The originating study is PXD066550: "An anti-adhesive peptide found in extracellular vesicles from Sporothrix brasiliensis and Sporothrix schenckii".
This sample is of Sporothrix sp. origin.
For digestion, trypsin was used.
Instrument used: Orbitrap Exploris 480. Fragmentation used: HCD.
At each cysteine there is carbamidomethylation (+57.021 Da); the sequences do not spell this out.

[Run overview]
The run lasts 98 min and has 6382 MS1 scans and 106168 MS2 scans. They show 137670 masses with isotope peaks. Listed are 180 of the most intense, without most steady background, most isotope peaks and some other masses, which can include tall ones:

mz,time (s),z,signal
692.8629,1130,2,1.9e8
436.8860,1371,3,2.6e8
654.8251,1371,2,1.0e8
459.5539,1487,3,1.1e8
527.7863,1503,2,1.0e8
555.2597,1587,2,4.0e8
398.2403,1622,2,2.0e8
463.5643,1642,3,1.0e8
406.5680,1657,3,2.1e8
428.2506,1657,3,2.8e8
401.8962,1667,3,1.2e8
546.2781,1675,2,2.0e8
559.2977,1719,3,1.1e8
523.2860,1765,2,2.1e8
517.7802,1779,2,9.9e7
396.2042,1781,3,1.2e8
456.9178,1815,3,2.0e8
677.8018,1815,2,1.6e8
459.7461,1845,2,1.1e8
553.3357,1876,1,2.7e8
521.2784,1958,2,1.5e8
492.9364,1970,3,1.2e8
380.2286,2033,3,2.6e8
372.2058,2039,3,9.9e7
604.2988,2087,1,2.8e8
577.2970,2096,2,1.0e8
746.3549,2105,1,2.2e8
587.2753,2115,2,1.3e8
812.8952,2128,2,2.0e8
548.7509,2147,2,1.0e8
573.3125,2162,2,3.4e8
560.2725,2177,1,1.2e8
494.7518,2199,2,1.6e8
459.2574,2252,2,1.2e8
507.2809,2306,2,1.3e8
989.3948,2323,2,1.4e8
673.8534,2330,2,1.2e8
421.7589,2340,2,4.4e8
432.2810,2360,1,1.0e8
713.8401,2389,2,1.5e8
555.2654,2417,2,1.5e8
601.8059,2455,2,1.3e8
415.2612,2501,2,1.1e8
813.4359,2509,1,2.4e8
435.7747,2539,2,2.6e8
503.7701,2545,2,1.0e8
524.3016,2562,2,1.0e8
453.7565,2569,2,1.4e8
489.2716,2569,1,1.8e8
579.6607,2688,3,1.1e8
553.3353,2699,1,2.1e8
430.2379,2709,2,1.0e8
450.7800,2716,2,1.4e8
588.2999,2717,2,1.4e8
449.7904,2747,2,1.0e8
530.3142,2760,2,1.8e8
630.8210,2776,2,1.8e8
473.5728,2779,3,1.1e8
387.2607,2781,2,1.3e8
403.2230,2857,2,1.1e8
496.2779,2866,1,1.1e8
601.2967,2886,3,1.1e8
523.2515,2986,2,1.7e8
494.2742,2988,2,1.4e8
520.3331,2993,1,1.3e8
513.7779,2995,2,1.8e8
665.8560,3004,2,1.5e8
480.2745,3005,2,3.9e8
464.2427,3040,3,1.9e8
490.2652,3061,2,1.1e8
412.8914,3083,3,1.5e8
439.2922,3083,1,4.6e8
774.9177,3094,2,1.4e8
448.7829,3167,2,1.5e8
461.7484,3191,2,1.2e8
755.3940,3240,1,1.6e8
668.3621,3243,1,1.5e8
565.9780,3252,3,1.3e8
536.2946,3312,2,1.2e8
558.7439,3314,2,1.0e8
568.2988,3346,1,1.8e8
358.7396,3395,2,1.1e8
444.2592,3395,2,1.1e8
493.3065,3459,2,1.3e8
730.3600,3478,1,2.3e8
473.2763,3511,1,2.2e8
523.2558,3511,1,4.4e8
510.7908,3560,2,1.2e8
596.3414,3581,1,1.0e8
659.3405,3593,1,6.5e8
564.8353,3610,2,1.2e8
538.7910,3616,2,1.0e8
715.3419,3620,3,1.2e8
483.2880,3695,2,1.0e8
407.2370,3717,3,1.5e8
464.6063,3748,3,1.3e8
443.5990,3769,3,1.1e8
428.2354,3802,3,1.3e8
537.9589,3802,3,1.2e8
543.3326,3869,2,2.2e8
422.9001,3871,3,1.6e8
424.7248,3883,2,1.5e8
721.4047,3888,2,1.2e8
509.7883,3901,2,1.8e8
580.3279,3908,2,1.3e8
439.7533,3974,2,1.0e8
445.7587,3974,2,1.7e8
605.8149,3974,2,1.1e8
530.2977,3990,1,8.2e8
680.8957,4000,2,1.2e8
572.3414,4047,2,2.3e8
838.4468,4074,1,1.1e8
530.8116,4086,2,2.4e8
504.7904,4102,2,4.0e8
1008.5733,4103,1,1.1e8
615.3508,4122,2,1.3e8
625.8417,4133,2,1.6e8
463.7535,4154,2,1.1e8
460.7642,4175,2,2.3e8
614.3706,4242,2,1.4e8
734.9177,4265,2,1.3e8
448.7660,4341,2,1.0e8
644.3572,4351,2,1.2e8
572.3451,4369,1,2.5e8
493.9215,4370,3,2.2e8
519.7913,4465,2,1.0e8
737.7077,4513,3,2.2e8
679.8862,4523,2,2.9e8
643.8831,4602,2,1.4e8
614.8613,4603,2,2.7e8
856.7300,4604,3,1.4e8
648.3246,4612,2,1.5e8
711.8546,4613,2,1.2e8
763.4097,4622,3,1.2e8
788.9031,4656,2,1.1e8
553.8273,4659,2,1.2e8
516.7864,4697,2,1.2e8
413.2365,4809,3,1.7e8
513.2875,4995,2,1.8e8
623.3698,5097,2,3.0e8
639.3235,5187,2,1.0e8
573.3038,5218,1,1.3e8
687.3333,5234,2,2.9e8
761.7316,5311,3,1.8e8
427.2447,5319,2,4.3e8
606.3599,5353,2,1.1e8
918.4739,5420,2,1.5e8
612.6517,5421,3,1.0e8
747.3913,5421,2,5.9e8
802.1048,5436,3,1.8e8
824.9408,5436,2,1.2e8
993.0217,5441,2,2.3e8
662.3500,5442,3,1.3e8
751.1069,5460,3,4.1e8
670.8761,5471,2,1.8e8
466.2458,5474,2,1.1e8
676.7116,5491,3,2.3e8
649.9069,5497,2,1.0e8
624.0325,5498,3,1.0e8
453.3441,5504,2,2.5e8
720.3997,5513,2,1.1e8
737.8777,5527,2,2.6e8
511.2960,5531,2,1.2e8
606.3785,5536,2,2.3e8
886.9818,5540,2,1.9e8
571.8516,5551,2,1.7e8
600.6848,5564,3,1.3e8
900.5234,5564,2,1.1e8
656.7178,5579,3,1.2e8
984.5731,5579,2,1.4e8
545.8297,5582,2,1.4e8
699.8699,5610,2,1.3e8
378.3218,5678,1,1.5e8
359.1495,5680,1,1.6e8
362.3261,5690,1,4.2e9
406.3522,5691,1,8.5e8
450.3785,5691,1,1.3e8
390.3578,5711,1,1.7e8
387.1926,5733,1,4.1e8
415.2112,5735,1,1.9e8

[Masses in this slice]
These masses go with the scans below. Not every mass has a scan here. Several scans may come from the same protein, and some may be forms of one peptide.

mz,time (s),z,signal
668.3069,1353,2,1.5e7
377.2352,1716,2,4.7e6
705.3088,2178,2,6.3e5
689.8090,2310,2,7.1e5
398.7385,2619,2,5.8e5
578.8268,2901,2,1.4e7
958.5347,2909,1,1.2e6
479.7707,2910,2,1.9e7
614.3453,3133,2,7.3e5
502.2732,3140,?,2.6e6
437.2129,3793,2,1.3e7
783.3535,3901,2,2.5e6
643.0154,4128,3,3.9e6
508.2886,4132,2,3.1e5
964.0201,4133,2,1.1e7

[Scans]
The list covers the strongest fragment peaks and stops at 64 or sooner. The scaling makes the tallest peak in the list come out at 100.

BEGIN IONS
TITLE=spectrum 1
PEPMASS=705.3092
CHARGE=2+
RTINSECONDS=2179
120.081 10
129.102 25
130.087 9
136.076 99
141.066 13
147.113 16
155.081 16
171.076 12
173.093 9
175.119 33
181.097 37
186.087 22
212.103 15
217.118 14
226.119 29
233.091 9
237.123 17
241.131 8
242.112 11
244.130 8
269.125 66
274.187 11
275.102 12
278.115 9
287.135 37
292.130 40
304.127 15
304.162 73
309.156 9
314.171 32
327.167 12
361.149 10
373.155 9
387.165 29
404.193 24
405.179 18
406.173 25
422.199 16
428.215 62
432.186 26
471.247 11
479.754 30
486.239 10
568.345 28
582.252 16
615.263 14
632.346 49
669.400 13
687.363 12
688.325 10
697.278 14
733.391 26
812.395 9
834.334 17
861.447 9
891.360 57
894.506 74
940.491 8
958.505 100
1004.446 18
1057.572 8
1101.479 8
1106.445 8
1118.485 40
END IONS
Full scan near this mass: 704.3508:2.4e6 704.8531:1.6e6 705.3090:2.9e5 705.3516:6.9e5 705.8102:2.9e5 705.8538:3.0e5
Proposed peptides: {"YQNLGHDYDER": 0.99}
Source protein: Prohibitin (PHB1, A0ABP0AQ58, Sporothrix eucalyptigena)
Explained peaks: y1 (175.119), y2 (304.162), y4 (582.252), y5 (697.278), y6 (834.334), y7 (891.360), y8 (1004.446), y9 (1118.485), b2 (292.130), b3 (406.173), b9 (1106.445), y2-NH3 (287.135), y10-NH3++ (615.263), b2-NH3 (275.102), Imm-Y (136.076)

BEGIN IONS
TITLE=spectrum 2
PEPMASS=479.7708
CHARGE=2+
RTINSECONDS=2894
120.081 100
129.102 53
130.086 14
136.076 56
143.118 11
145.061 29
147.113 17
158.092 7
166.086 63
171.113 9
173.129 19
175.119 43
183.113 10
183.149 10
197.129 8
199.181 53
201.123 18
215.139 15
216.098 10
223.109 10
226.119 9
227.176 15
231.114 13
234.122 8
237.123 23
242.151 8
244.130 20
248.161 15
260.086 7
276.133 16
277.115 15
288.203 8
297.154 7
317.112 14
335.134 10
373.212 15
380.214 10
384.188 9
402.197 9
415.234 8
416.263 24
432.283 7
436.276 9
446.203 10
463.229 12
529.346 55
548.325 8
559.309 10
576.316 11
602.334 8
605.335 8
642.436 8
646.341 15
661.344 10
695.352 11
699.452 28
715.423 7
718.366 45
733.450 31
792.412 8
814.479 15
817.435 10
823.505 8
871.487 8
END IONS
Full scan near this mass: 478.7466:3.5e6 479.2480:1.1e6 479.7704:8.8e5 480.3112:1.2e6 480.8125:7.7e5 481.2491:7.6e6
Proposed peptides: {"SGDGLIQIR": 0.99}
Source protein: Prohibitin (PHB1, A0ABP0AQ58, Sporothrix eucalyptigena)
Explained peaks: y1 (175.119), y2 (288.203), y3 (416.263), y4 (529.346), y5 (642.436), y6 (699.452), y7 (814.479), b2 (145.061), b3 (260.086), b4 (317.112), y1-NH3 (158.092)

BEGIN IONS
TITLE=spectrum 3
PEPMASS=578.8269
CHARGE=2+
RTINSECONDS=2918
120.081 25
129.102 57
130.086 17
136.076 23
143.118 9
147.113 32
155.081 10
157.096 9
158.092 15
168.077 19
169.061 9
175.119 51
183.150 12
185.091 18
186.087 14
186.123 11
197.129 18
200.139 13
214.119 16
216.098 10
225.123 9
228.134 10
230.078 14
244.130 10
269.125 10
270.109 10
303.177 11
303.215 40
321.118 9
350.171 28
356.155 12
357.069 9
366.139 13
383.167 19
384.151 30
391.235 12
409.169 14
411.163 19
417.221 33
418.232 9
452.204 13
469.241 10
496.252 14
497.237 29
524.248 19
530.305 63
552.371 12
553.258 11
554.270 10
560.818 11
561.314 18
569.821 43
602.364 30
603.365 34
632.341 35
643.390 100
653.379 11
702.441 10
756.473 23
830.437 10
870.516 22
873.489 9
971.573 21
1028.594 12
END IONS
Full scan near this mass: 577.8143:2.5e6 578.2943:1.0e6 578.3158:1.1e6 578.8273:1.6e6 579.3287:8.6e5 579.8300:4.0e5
Proposed peptides: {"QGTNILLNAGR": 0.99}
Source protein: Prohibitin (PHB1, A0ABP0AQ58, Sporothrix eucalyptigena)
Explained peaks: y1 (175.119), y3 (303.177), y4 (417.221), y5 (530.305), y6 (643.390), y7 (756.473), y8 (870.516), y9 (971.573), y10 (1028.594), b2 (186.087), b2-H2O (168.077), b2-NH3 (169.061), b3-H2O (269.125), b3-NH3 (270.109), b4-H2O (383.167), b4-NH3 (384.151), b5-H2O (496.252), b5-NH3 (497.237), a2 (158.092), precursor-H2O++ (569.821), internal-NI-CO (200.139), internal-TN (216.098), internal-NI (228.134)

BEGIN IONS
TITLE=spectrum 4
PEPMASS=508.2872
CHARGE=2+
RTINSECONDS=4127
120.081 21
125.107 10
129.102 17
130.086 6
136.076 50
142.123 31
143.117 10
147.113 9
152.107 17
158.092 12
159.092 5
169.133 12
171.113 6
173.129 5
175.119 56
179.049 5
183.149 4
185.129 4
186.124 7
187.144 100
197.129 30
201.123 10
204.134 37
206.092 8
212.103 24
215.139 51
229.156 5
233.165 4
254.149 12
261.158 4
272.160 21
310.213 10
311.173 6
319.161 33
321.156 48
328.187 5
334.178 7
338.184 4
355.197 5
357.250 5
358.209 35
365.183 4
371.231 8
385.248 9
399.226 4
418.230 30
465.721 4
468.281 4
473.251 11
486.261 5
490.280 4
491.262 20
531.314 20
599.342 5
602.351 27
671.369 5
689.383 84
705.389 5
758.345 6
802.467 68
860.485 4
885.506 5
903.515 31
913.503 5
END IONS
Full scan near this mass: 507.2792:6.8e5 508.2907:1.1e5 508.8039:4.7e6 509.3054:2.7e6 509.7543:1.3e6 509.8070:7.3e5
Proposed peptides: {"PNVAYIPGGK": 0.65}
Source protein: Prohibitin (PHB1, A0ABP0AQ58, Sporothrix eucalyptigena), if the peptide is right
Explained peaks: y1 (147.113), y2 (204.134), y3 (261.158), y4 (358.209), y7 (705.389), b2 (212.103), b3 (311.173), y1-H2O (129.102), y1-NH3 (130.086), y2-H2O (186.124), b4-NH3 (365.183), Imm-Y (136.076)

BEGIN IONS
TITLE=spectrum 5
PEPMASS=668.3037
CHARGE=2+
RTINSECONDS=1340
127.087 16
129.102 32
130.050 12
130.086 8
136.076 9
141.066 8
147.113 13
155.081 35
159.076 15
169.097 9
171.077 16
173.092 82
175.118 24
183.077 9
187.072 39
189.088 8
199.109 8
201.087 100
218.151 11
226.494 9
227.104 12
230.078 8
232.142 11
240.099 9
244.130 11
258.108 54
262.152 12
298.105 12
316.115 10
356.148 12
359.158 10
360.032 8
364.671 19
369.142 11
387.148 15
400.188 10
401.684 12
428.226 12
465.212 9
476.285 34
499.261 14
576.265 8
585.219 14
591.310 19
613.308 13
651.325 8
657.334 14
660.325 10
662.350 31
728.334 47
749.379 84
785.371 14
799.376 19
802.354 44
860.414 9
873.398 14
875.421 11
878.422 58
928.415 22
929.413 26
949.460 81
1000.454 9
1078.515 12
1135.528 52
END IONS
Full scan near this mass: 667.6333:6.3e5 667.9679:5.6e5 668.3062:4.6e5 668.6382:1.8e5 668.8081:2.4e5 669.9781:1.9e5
Proposed peptides: {"AEGEAESADTISR": 0.99}
Source protein: Prohibitin (PHB1, A0ABP0AQ58, Sporothrix eucalyptigena)
Explained peaks: y1 (175.118), y2 (262.152), y4 (476.285), y5 (591.310), y6 (662.350), y7 (749.379), y8 (878.422), y9 (949.460), y10 (1078.515), y11 (1135.528), b2 (201.087), b3 (258.108), b4 (387.148), y8-H2O (860.414), b2-H2O (183.077), b3-H2O (240.099), b4-H2O (369.142), a2 (173.092), a4 (359.158), internal-SA-H2O (141.066), internal-SA (159.076), internal-EG (187.072), internal-EGE-H2O (298.105), internal-EGE (316.115)

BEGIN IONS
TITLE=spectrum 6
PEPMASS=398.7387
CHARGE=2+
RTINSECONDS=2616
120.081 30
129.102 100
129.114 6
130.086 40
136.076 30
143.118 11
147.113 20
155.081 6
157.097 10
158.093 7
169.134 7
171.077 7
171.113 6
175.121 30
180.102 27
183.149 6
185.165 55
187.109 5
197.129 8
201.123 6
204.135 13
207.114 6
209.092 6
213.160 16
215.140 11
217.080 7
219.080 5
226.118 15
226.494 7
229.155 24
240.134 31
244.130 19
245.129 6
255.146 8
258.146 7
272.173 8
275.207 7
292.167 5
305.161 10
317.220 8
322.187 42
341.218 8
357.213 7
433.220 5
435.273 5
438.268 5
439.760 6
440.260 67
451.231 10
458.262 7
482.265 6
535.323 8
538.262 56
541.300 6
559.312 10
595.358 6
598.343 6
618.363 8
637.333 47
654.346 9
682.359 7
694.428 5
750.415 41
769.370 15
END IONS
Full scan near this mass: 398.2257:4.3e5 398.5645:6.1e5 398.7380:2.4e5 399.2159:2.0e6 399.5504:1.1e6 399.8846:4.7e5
Proposed peptides: {"[Carbamyl]-TLVPAPR": 0.85}
Source protein: 40S ribosomal protein S27 (rps27, A0ABP0AW76, Sporothrix eucalyptigena)
Explained peaks: y1 (175.121), y2 (272.173), y4 (440.260), b2 (258.146), b3 (357.213), y1-NH3 (158.093), y2-NH3 (255.146), b2-H2O (240.134), Imm-R (129.114)

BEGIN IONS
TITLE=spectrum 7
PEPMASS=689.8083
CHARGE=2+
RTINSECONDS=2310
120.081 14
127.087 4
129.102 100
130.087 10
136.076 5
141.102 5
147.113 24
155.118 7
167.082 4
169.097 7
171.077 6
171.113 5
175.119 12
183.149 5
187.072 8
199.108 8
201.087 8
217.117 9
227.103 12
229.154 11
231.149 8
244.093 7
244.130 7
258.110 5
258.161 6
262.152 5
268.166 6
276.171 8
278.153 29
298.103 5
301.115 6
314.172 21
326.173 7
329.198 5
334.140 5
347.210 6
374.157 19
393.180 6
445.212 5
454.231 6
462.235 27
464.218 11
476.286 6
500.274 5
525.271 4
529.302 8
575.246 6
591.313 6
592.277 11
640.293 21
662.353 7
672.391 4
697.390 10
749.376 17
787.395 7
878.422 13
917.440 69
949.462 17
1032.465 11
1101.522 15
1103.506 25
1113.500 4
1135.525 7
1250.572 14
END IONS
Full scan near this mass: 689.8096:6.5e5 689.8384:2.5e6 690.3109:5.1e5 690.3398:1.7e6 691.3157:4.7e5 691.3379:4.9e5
Proposed peptides: {"[Carbamyl]-AEGEAESADTISR": 0.35}
Source protein: Prohibitin (PHB1, A0ABP0AQ58, Sporothrix eucalyptigena), if the peptide is right
Explained peaks: y1 (175.119), y2 (262.152), y4 (476.286), y5 (591.313), y6 (662.353), y7 (749.376), y8 (878.422), y9 (949.462), y11 (1135.525), b2 (244.093), b3 (301.115)

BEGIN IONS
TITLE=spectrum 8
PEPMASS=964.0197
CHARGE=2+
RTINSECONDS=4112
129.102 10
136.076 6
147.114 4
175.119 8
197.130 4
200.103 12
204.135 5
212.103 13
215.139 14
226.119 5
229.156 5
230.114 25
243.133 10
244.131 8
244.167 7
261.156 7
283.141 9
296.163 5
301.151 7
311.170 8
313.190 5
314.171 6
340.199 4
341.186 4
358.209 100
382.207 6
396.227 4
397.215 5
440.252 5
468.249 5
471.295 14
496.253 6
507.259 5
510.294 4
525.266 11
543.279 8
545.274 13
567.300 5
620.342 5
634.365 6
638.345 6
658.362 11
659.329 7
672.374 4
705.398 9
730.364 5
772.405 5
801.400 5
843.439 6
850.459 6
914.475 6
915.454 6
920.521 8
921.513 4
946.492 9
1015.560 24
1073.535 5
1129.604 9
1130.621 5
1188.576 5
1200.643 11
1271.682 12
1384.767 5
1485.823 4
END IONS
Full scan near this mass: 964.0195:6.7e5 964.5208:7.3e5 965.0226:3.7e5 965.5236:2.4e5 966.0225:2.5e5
Proposed peptides: {"EIAQTLAANPNVAYIPGGK": 0.99}
Source protein: Prohibitin (PHB1, A0ABP0AQ58, Sporothrix eucalyptigena)
Explained peaks: y1 (147.114), y2 (204.135), y3 (261.156), y4 (358.209), y5 (471.295), y6 (634.365), y7 (705.398), y10 (1015.560), y11 (1129.604), y12 (1200.643), y13 (1271.682), y14 (1384.767), y15 (1485.823), b2 (243.133), b3 (314.171), b5 (543.279), y1-H2O (129.102), y3-NH3 (244.131), y4-H2O (340.199), y4-NH3 (341.186), b3-H2O (296.163), b5-H2O (525.266), b6-H2O (638.345), a2 (215.139), internal-AQ (200.103), internal-NP (212.103), internal-QT (230.114), internal-ANP (283.141), internal-AQT (301.151), internal-PNV (311.170), internal-IAQ (313.190), internal-PNVA (382.207), internal-PNVAY (545.274), internal-PNVAYI (658.362), Imm-Y (136.076)

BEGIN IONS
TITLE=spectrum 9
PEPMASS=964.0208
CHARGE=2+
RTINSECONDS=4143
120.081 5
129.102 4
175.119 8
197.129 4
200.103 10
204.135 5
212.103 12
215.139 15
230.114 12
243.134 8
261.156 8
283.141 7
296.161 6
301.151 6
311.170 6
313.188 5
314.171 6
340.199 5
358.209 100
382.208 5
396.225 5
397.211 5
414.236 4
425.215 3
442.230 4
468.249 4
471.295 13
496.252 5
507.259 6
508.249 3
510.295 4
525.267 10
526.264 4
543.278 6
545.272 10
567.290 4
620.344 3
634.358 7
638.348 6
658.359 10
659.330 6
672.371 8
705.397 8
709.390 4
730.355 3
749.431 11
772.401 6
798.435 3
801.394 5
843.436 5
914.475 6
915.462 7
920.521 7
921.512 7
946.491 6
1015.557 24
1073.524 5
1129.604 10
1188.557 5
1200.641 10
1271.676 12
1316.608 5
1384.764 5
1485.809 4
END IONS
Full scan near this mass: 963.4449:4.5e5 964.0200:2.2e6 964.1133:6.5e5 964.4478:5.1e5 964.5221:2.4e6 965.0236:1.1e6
Same precursor as scan 8. The peaks in common include scan 8's y6, y7, y10, y11, y12, y13, y14 and y15.
Proposed peptides: {"EIAQTLAANPNVAYIPGGK": 0.99}
Source protein: Prohibitin (PHB1, A0ABP0AQ58, Sporothrix eucalyptigena)
Explained peaks: y2 (204.135), y3 (261.156), y4 (358.209), y5 (471.295), y6 (634.358), y7 (705.397), y10 (1015.557), y11 (1129.604), y12 (1200.641), y13 (1271.676), y14 (1384.764), y15 (1485.809), b2 (243.134), b3 (314.171), b4 (442.230), b5 (543.278), b8 (798.435), y1-H2O (129.102), y4-H2O (340.199), b3-H2O (296.161), b5-H2O (525.267), b6-H2O (638.348), b7-H2O (709.390), a2 (215.139), a4 (414.236), internal-AQ (200.103), internal-NP (212.103), internal-QT (230.114), internal-ANP (283.141), internal-AQT (301.151), internal-PNV (311.170), internal-IAQ (313.188), internal-PNVA (382.208), internal-NPNV (425.215), internal-PNVAY (545.272), internal-PNVAYI (658.359)

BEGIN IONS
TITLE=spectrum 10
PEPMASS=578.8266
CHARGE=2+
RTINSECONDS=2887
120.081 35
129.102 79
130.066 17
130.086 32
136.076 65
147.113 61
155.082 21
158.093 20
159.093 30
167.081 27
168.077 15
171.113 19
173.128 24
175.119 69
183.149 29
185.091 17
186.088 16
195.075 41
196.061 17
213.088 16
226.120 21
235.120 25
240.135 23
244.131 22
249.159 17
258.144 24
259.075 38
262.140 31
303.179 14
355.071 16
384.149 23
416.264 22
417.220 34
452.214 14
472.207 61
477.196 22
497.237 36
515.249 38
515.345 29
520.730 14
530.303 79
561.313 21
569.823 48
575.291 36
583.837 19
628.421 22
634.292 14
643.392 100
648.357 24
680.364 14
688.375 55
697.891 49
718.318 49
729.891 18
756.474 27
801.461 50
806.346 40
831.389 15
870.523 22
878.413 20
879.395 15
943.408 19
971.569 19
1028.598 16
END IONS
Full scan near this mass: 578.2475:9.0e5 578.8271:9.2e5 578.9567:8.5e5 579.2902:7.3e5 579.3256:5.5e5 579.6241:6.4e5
Same precursor as scan 3. Recurring here: that scan's y3, y4, y5, y6, y7, y8, y9 and y10.
Proposed peptides: {"QGTNILLNAGR": 0.99}
Source protein: Prohibitin (PHB1, A0ABP0AQ58, Sporothrix eucalyptigena)
Explained peaks: y1 (175.119), y3 (303.179), y4 (417.220), y5 (530.303), y6 (643.392), y7 (756.474), y8 (870.523), y9 (971.569), y10 (1028.598), b2 (186.088), b2-H2O (168.077), b4-NH3 (384.149), b5-NH3 (497.237), a2 (158.093), precursor-H2O++ (569.823)

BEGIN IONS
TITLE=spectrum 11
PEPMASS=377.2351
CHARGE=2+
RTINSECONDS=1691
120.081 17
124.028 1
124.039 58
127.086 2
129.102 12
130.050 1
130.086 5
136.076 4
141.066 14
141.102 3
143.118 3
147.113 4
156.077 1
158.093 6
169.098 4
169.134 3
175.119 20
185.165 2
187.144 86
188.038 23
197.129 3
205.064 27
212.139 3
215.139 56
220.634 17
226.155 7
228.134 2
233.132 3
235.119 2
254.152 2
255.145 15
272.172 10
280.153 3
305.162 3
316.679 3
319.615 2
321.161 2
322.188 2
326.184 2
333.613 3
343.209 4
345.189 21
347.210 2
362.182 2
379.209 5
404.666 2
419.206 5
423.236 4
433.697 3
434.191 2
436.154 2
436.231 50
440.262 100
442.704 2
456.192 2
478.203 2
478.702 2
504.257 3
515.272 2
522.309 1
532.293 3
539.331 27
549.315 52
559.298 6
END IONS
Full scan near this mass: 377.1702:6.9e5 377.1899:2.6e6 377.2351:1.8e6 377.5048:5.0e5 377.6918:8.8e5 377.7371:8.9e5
Relative to scan 6, the neutral mass is about 43.01 Da lighter. The peaks in common include scan 6's y1, y2 and y4. Shifted by that mass: scan 6's b2 to 215.139.
Proposed peptides: {"TLVPAPR": 0.99}
Source protein: 40S ribosomal protein S27 (rps27, A0ABP0AW76, Sporothrix eucalyptigena)
Explained peaks: y1 (175.119), y2 (272.172), y3 (343.209), y4 (440.262), y4++ (220.634), y5 (539.331), b2 (215.139), y1-NH3 (158.093), y2-NH3 (255.145), y3-NH3 (326.184), y4-NH3 (423.236), y5-NH3 (522.309), b2-H2O (197.129), a2 (187.144), internal-PA-CO (141.102), internal-PA (169.098)

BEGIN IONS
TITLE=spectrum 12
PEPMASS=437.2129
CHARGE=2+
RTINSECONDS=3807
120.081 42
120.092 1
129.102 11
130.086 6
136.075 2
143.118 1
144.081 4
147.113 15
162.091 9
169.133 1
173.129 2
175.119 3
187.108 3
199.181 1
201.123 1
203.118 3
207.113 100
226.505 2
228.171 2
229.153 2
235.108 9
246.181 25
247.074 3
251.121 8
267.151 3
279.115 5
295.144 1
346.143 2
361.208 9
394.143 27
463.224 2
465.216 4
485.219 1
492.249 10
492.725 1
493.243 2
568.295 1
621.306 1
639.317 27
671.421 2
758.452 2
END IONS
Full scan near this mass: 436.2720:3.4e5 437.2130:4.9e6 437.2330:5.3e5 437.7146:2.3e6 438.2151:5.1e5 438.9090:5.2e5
Proposed peptides: {"SFFMDVK": 0.99}
Source protein: 40S ribosomal protein S27 (rps27, A0ABP0AW76, Sporothrix eucalyptigena)
Explained peaks: y1 (147.113), y2 (246.181), y3 (361.208), y4 (492.249), y5 (639.317), b2 (235.108), y1-H2O (129.102), y1-NH3 (130.086), y2-H2O (228.171), y2-NH3 (229.153), y5-H2O (621.306), a2 (207.113), internal-MD (247.074), internal-FM-CO (251.121), internal-FF-CO (267.151), internal-FM (279.115), internal-FF (295.144), internal-MDV (346.143), internal-FMD (394.143), Imm-F (120.081)

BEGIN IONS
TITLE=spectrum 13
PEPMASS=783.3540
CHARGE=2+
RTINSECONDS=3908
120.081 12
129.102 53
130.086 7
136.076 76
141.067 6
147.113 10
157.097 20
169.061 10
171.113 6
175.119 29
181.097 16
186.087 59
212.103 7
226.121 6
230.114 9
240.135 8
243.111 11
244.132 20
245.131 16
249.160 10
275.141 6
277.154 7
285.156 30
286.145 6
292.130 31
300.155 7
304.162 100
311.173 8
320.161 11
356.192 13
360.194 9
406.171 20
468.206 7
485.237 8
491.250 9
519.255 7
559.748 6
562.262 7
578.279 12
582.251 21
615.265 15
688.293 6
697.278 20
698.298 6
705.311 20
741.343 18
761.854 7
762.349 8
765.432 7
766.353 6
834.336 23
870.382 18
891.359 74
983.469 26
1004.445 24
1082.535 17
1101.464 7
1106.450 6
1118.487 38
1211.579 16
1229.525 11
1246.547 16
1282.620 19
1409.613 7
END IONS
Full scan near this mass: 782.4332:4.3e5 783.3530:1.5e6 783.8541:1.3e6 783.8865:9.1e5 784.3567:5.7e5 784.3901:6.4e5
Against scan 1, this peptide measures about 156.09 Da heavier. Shared peaks include that scan's y1, y2, y4, y5, y6, y7, y8 and y9. Shifted by that mass: that scan's b3 to 562.262 (b4 here).
Proposed peptides: {"[Carbamyl]-IYQNLGHDYDER": 0.90}
Source protein: Prohibitin (PHB1, A0ABP0AQ58, Sporothrix eucalyptigena)
Explained peaks: y1 (175.119), y2 (304.162), y4 (582.251), y5 (697.278), y6 (834.336), y7 (891.359), y8 (1004.445), y9 (1118.487), y9++ (559.748), y10 (1246.547), y11 (1409.613), y11++ (705.311), b1 (157.097), b2 (320.161), b4 (562.262), y9-NH3 (1101.464), y10-NH3 (1229.525), y10-NH3++ (615.265), a1 (129.102), internal-LG (171.113), internal-QN (243.111), internal-NLG (285.156), internal-YQ (292.130), internal-QNL (356.192), internal-YQN (406.171), internal-YQNL (519.255), Imm-Y (136.076)

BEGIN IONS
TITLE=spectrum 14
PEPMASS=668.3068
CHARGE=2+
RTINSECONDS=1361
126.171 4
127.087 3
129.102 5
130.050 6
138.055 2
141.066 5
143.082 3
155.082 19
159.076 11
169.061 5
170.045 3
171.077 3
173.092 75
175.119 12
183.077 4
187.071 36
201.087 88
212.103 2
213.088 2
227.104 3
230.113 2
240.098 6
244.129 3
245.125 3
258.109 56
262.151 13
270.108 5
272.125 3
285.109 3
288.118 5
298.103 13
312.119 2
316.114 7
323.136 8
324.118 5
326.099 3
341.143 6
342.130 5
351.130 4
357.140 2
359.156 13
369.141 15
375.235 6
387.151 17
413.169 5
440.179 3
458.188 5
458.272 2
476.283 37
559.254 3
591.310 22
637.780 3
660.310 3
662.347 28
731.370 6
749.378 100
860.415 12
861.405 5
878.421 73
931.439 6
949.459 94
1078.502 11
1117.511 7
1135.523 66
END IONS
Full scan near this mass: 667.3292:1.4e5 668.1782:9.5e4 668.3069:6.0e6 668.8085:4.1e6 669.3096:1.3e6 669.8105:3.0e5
The same precursor as scan 5 and at about the same time. Recurring here: scan 5's y4, y5, y6, y7, y8, y9, y10 and y11.
Proposed peptides: {"AEGEAESADTISR": 0.99}
Source protein: Prohibitin (PHB1, A0ABP0AQ58, Sporothrix eucalyptigena)
Explained peaks: y1 (175.119), y2 (262.151), y3 (375.235), y4 (476.283), y5 (591.310), y6 (662.347), y7 (749.378), y8 (878.421), y9 (949.459), y10 (1078.502), y11 (1135.523), b2 (201.087), b3 (258.109), b4 (387.151), b5 (458.188), y2-NH3 (245.125), y4-H2O (458.272), y7-H2O (731.370), y8-H2O (860.415), y11-H2O (1117.511), y11-H2O++ (559.254), b2-H2O (183.077), b3-H2O (240.098), b4-H2O (369.141), b5-H2O (440.179), a2 (173.092), a3 (230.113), a4 (359.156), internal-SA-H2O (141.066), internal-SA (159.076), internal-EG-H2O (169.061), internal-EG (187.071), internal-AES-H2O (270.108), internal-AES (288.118), internal-EGE-H2O (298.103), internal-EGE (316.114)

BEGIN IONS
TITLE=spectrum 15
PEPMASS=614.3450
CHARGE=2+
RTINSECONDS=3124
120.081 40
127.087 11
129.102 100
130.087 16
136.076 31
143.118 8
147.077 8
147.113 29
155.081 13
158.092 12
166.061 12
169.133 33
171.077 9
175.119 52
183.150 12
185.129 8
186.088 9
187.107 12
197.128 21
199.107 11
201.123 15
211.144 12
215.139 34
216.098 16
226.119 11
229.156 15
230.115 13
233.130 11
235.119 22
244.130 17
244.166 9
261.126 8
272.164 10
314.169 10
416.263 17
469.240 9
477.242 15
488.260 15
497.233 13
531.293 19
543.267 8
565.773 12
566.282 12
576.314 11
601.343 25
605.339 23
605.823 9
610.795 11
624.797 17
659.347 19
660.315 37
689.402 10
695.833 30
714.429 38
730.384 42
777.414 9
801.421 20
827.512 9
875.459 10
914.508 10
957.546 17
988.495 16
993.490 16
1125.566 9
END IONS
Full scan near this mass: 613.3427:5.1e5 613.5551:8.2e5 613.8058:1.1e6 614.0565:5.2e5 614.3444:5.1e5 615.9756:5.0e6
Compared with scan 3, this peptide measures about 71.04 Da heavier. The peaks in common include that scan's b2. Shifted by that mass: that scan's y4 to 488.260 (y5 here), y5 to 601.343 (y6 here), y6 to 714.429 (y7 here), y7 to 827.512 (y8 here).
Proposed peptides: {"QGTNILLNAGRA": 0.90}
Source protein: Prohibitin (PHB1, A0ABP0AQ58, Sporothrix eucalyptigena)
Explained peaks: y5 (488.260), y6 (601.343), y7 (714.429), y8 (827.512), b2 (186.088), b5-NH3 (497.233), a2 (158.092), precursor-H2O++ (605.339)

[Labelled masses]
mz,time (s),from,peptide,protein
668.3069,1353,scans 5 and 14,AEGEAESADTISR,PHB1
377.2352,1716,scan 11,TLVPAPR,rps27
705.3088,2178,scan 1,YQNLGHDYDER,PHB1
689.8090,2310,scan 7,[Carbamyl]-AEGEAESADTISR (only a guess),"PHB1, if the peptide is right"
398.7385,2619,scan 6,[Carbamyl]-TLVPAPR,rps27
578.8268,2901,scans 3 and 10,QGTNILLNAGR,PHB1
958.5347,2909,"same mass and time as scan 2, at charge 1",SGDGLIQIR,PHB1
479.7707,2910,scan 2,SGDGLIQIR,PHB1
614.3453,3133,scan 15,QGTNILLNAGRA,PHB1
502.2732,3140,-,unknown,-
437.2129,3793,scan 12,SFFMDVK,rps27
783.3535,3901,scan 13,[Carbamyl]-IYQNLGHDYDER,PHB1
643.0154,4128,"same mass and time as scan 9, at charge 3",EIAQTLAANPNVAYIPGGK,PHB1
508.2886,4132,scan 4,PNVAYIPGGK (uncertain),"PHB1, if the peptide is right"
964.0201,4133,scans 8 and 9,EIAQTLAANPNVAYIPGGK,PHB1

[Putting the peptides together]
- Scans 1, 2, 3, 5, 8, 9, 10, 13, 14 and 15: 7 peptides of Prohibitin (PHB1, A0ABP0AQ58, Sporothrix eucalyptigena). These scans cover residues 105-116, 213-225, 230-238 and 245-275 of its 275 residues. Scans 4 and 7 may belong here too.
- Scans 6, 11 and 12: 2 peptides of 40S ribosomal protein S27 (rps27, A0ABP0AW76, Sporothrix eucalyptigena). These scans cover residues 23-36 of its 82 residues.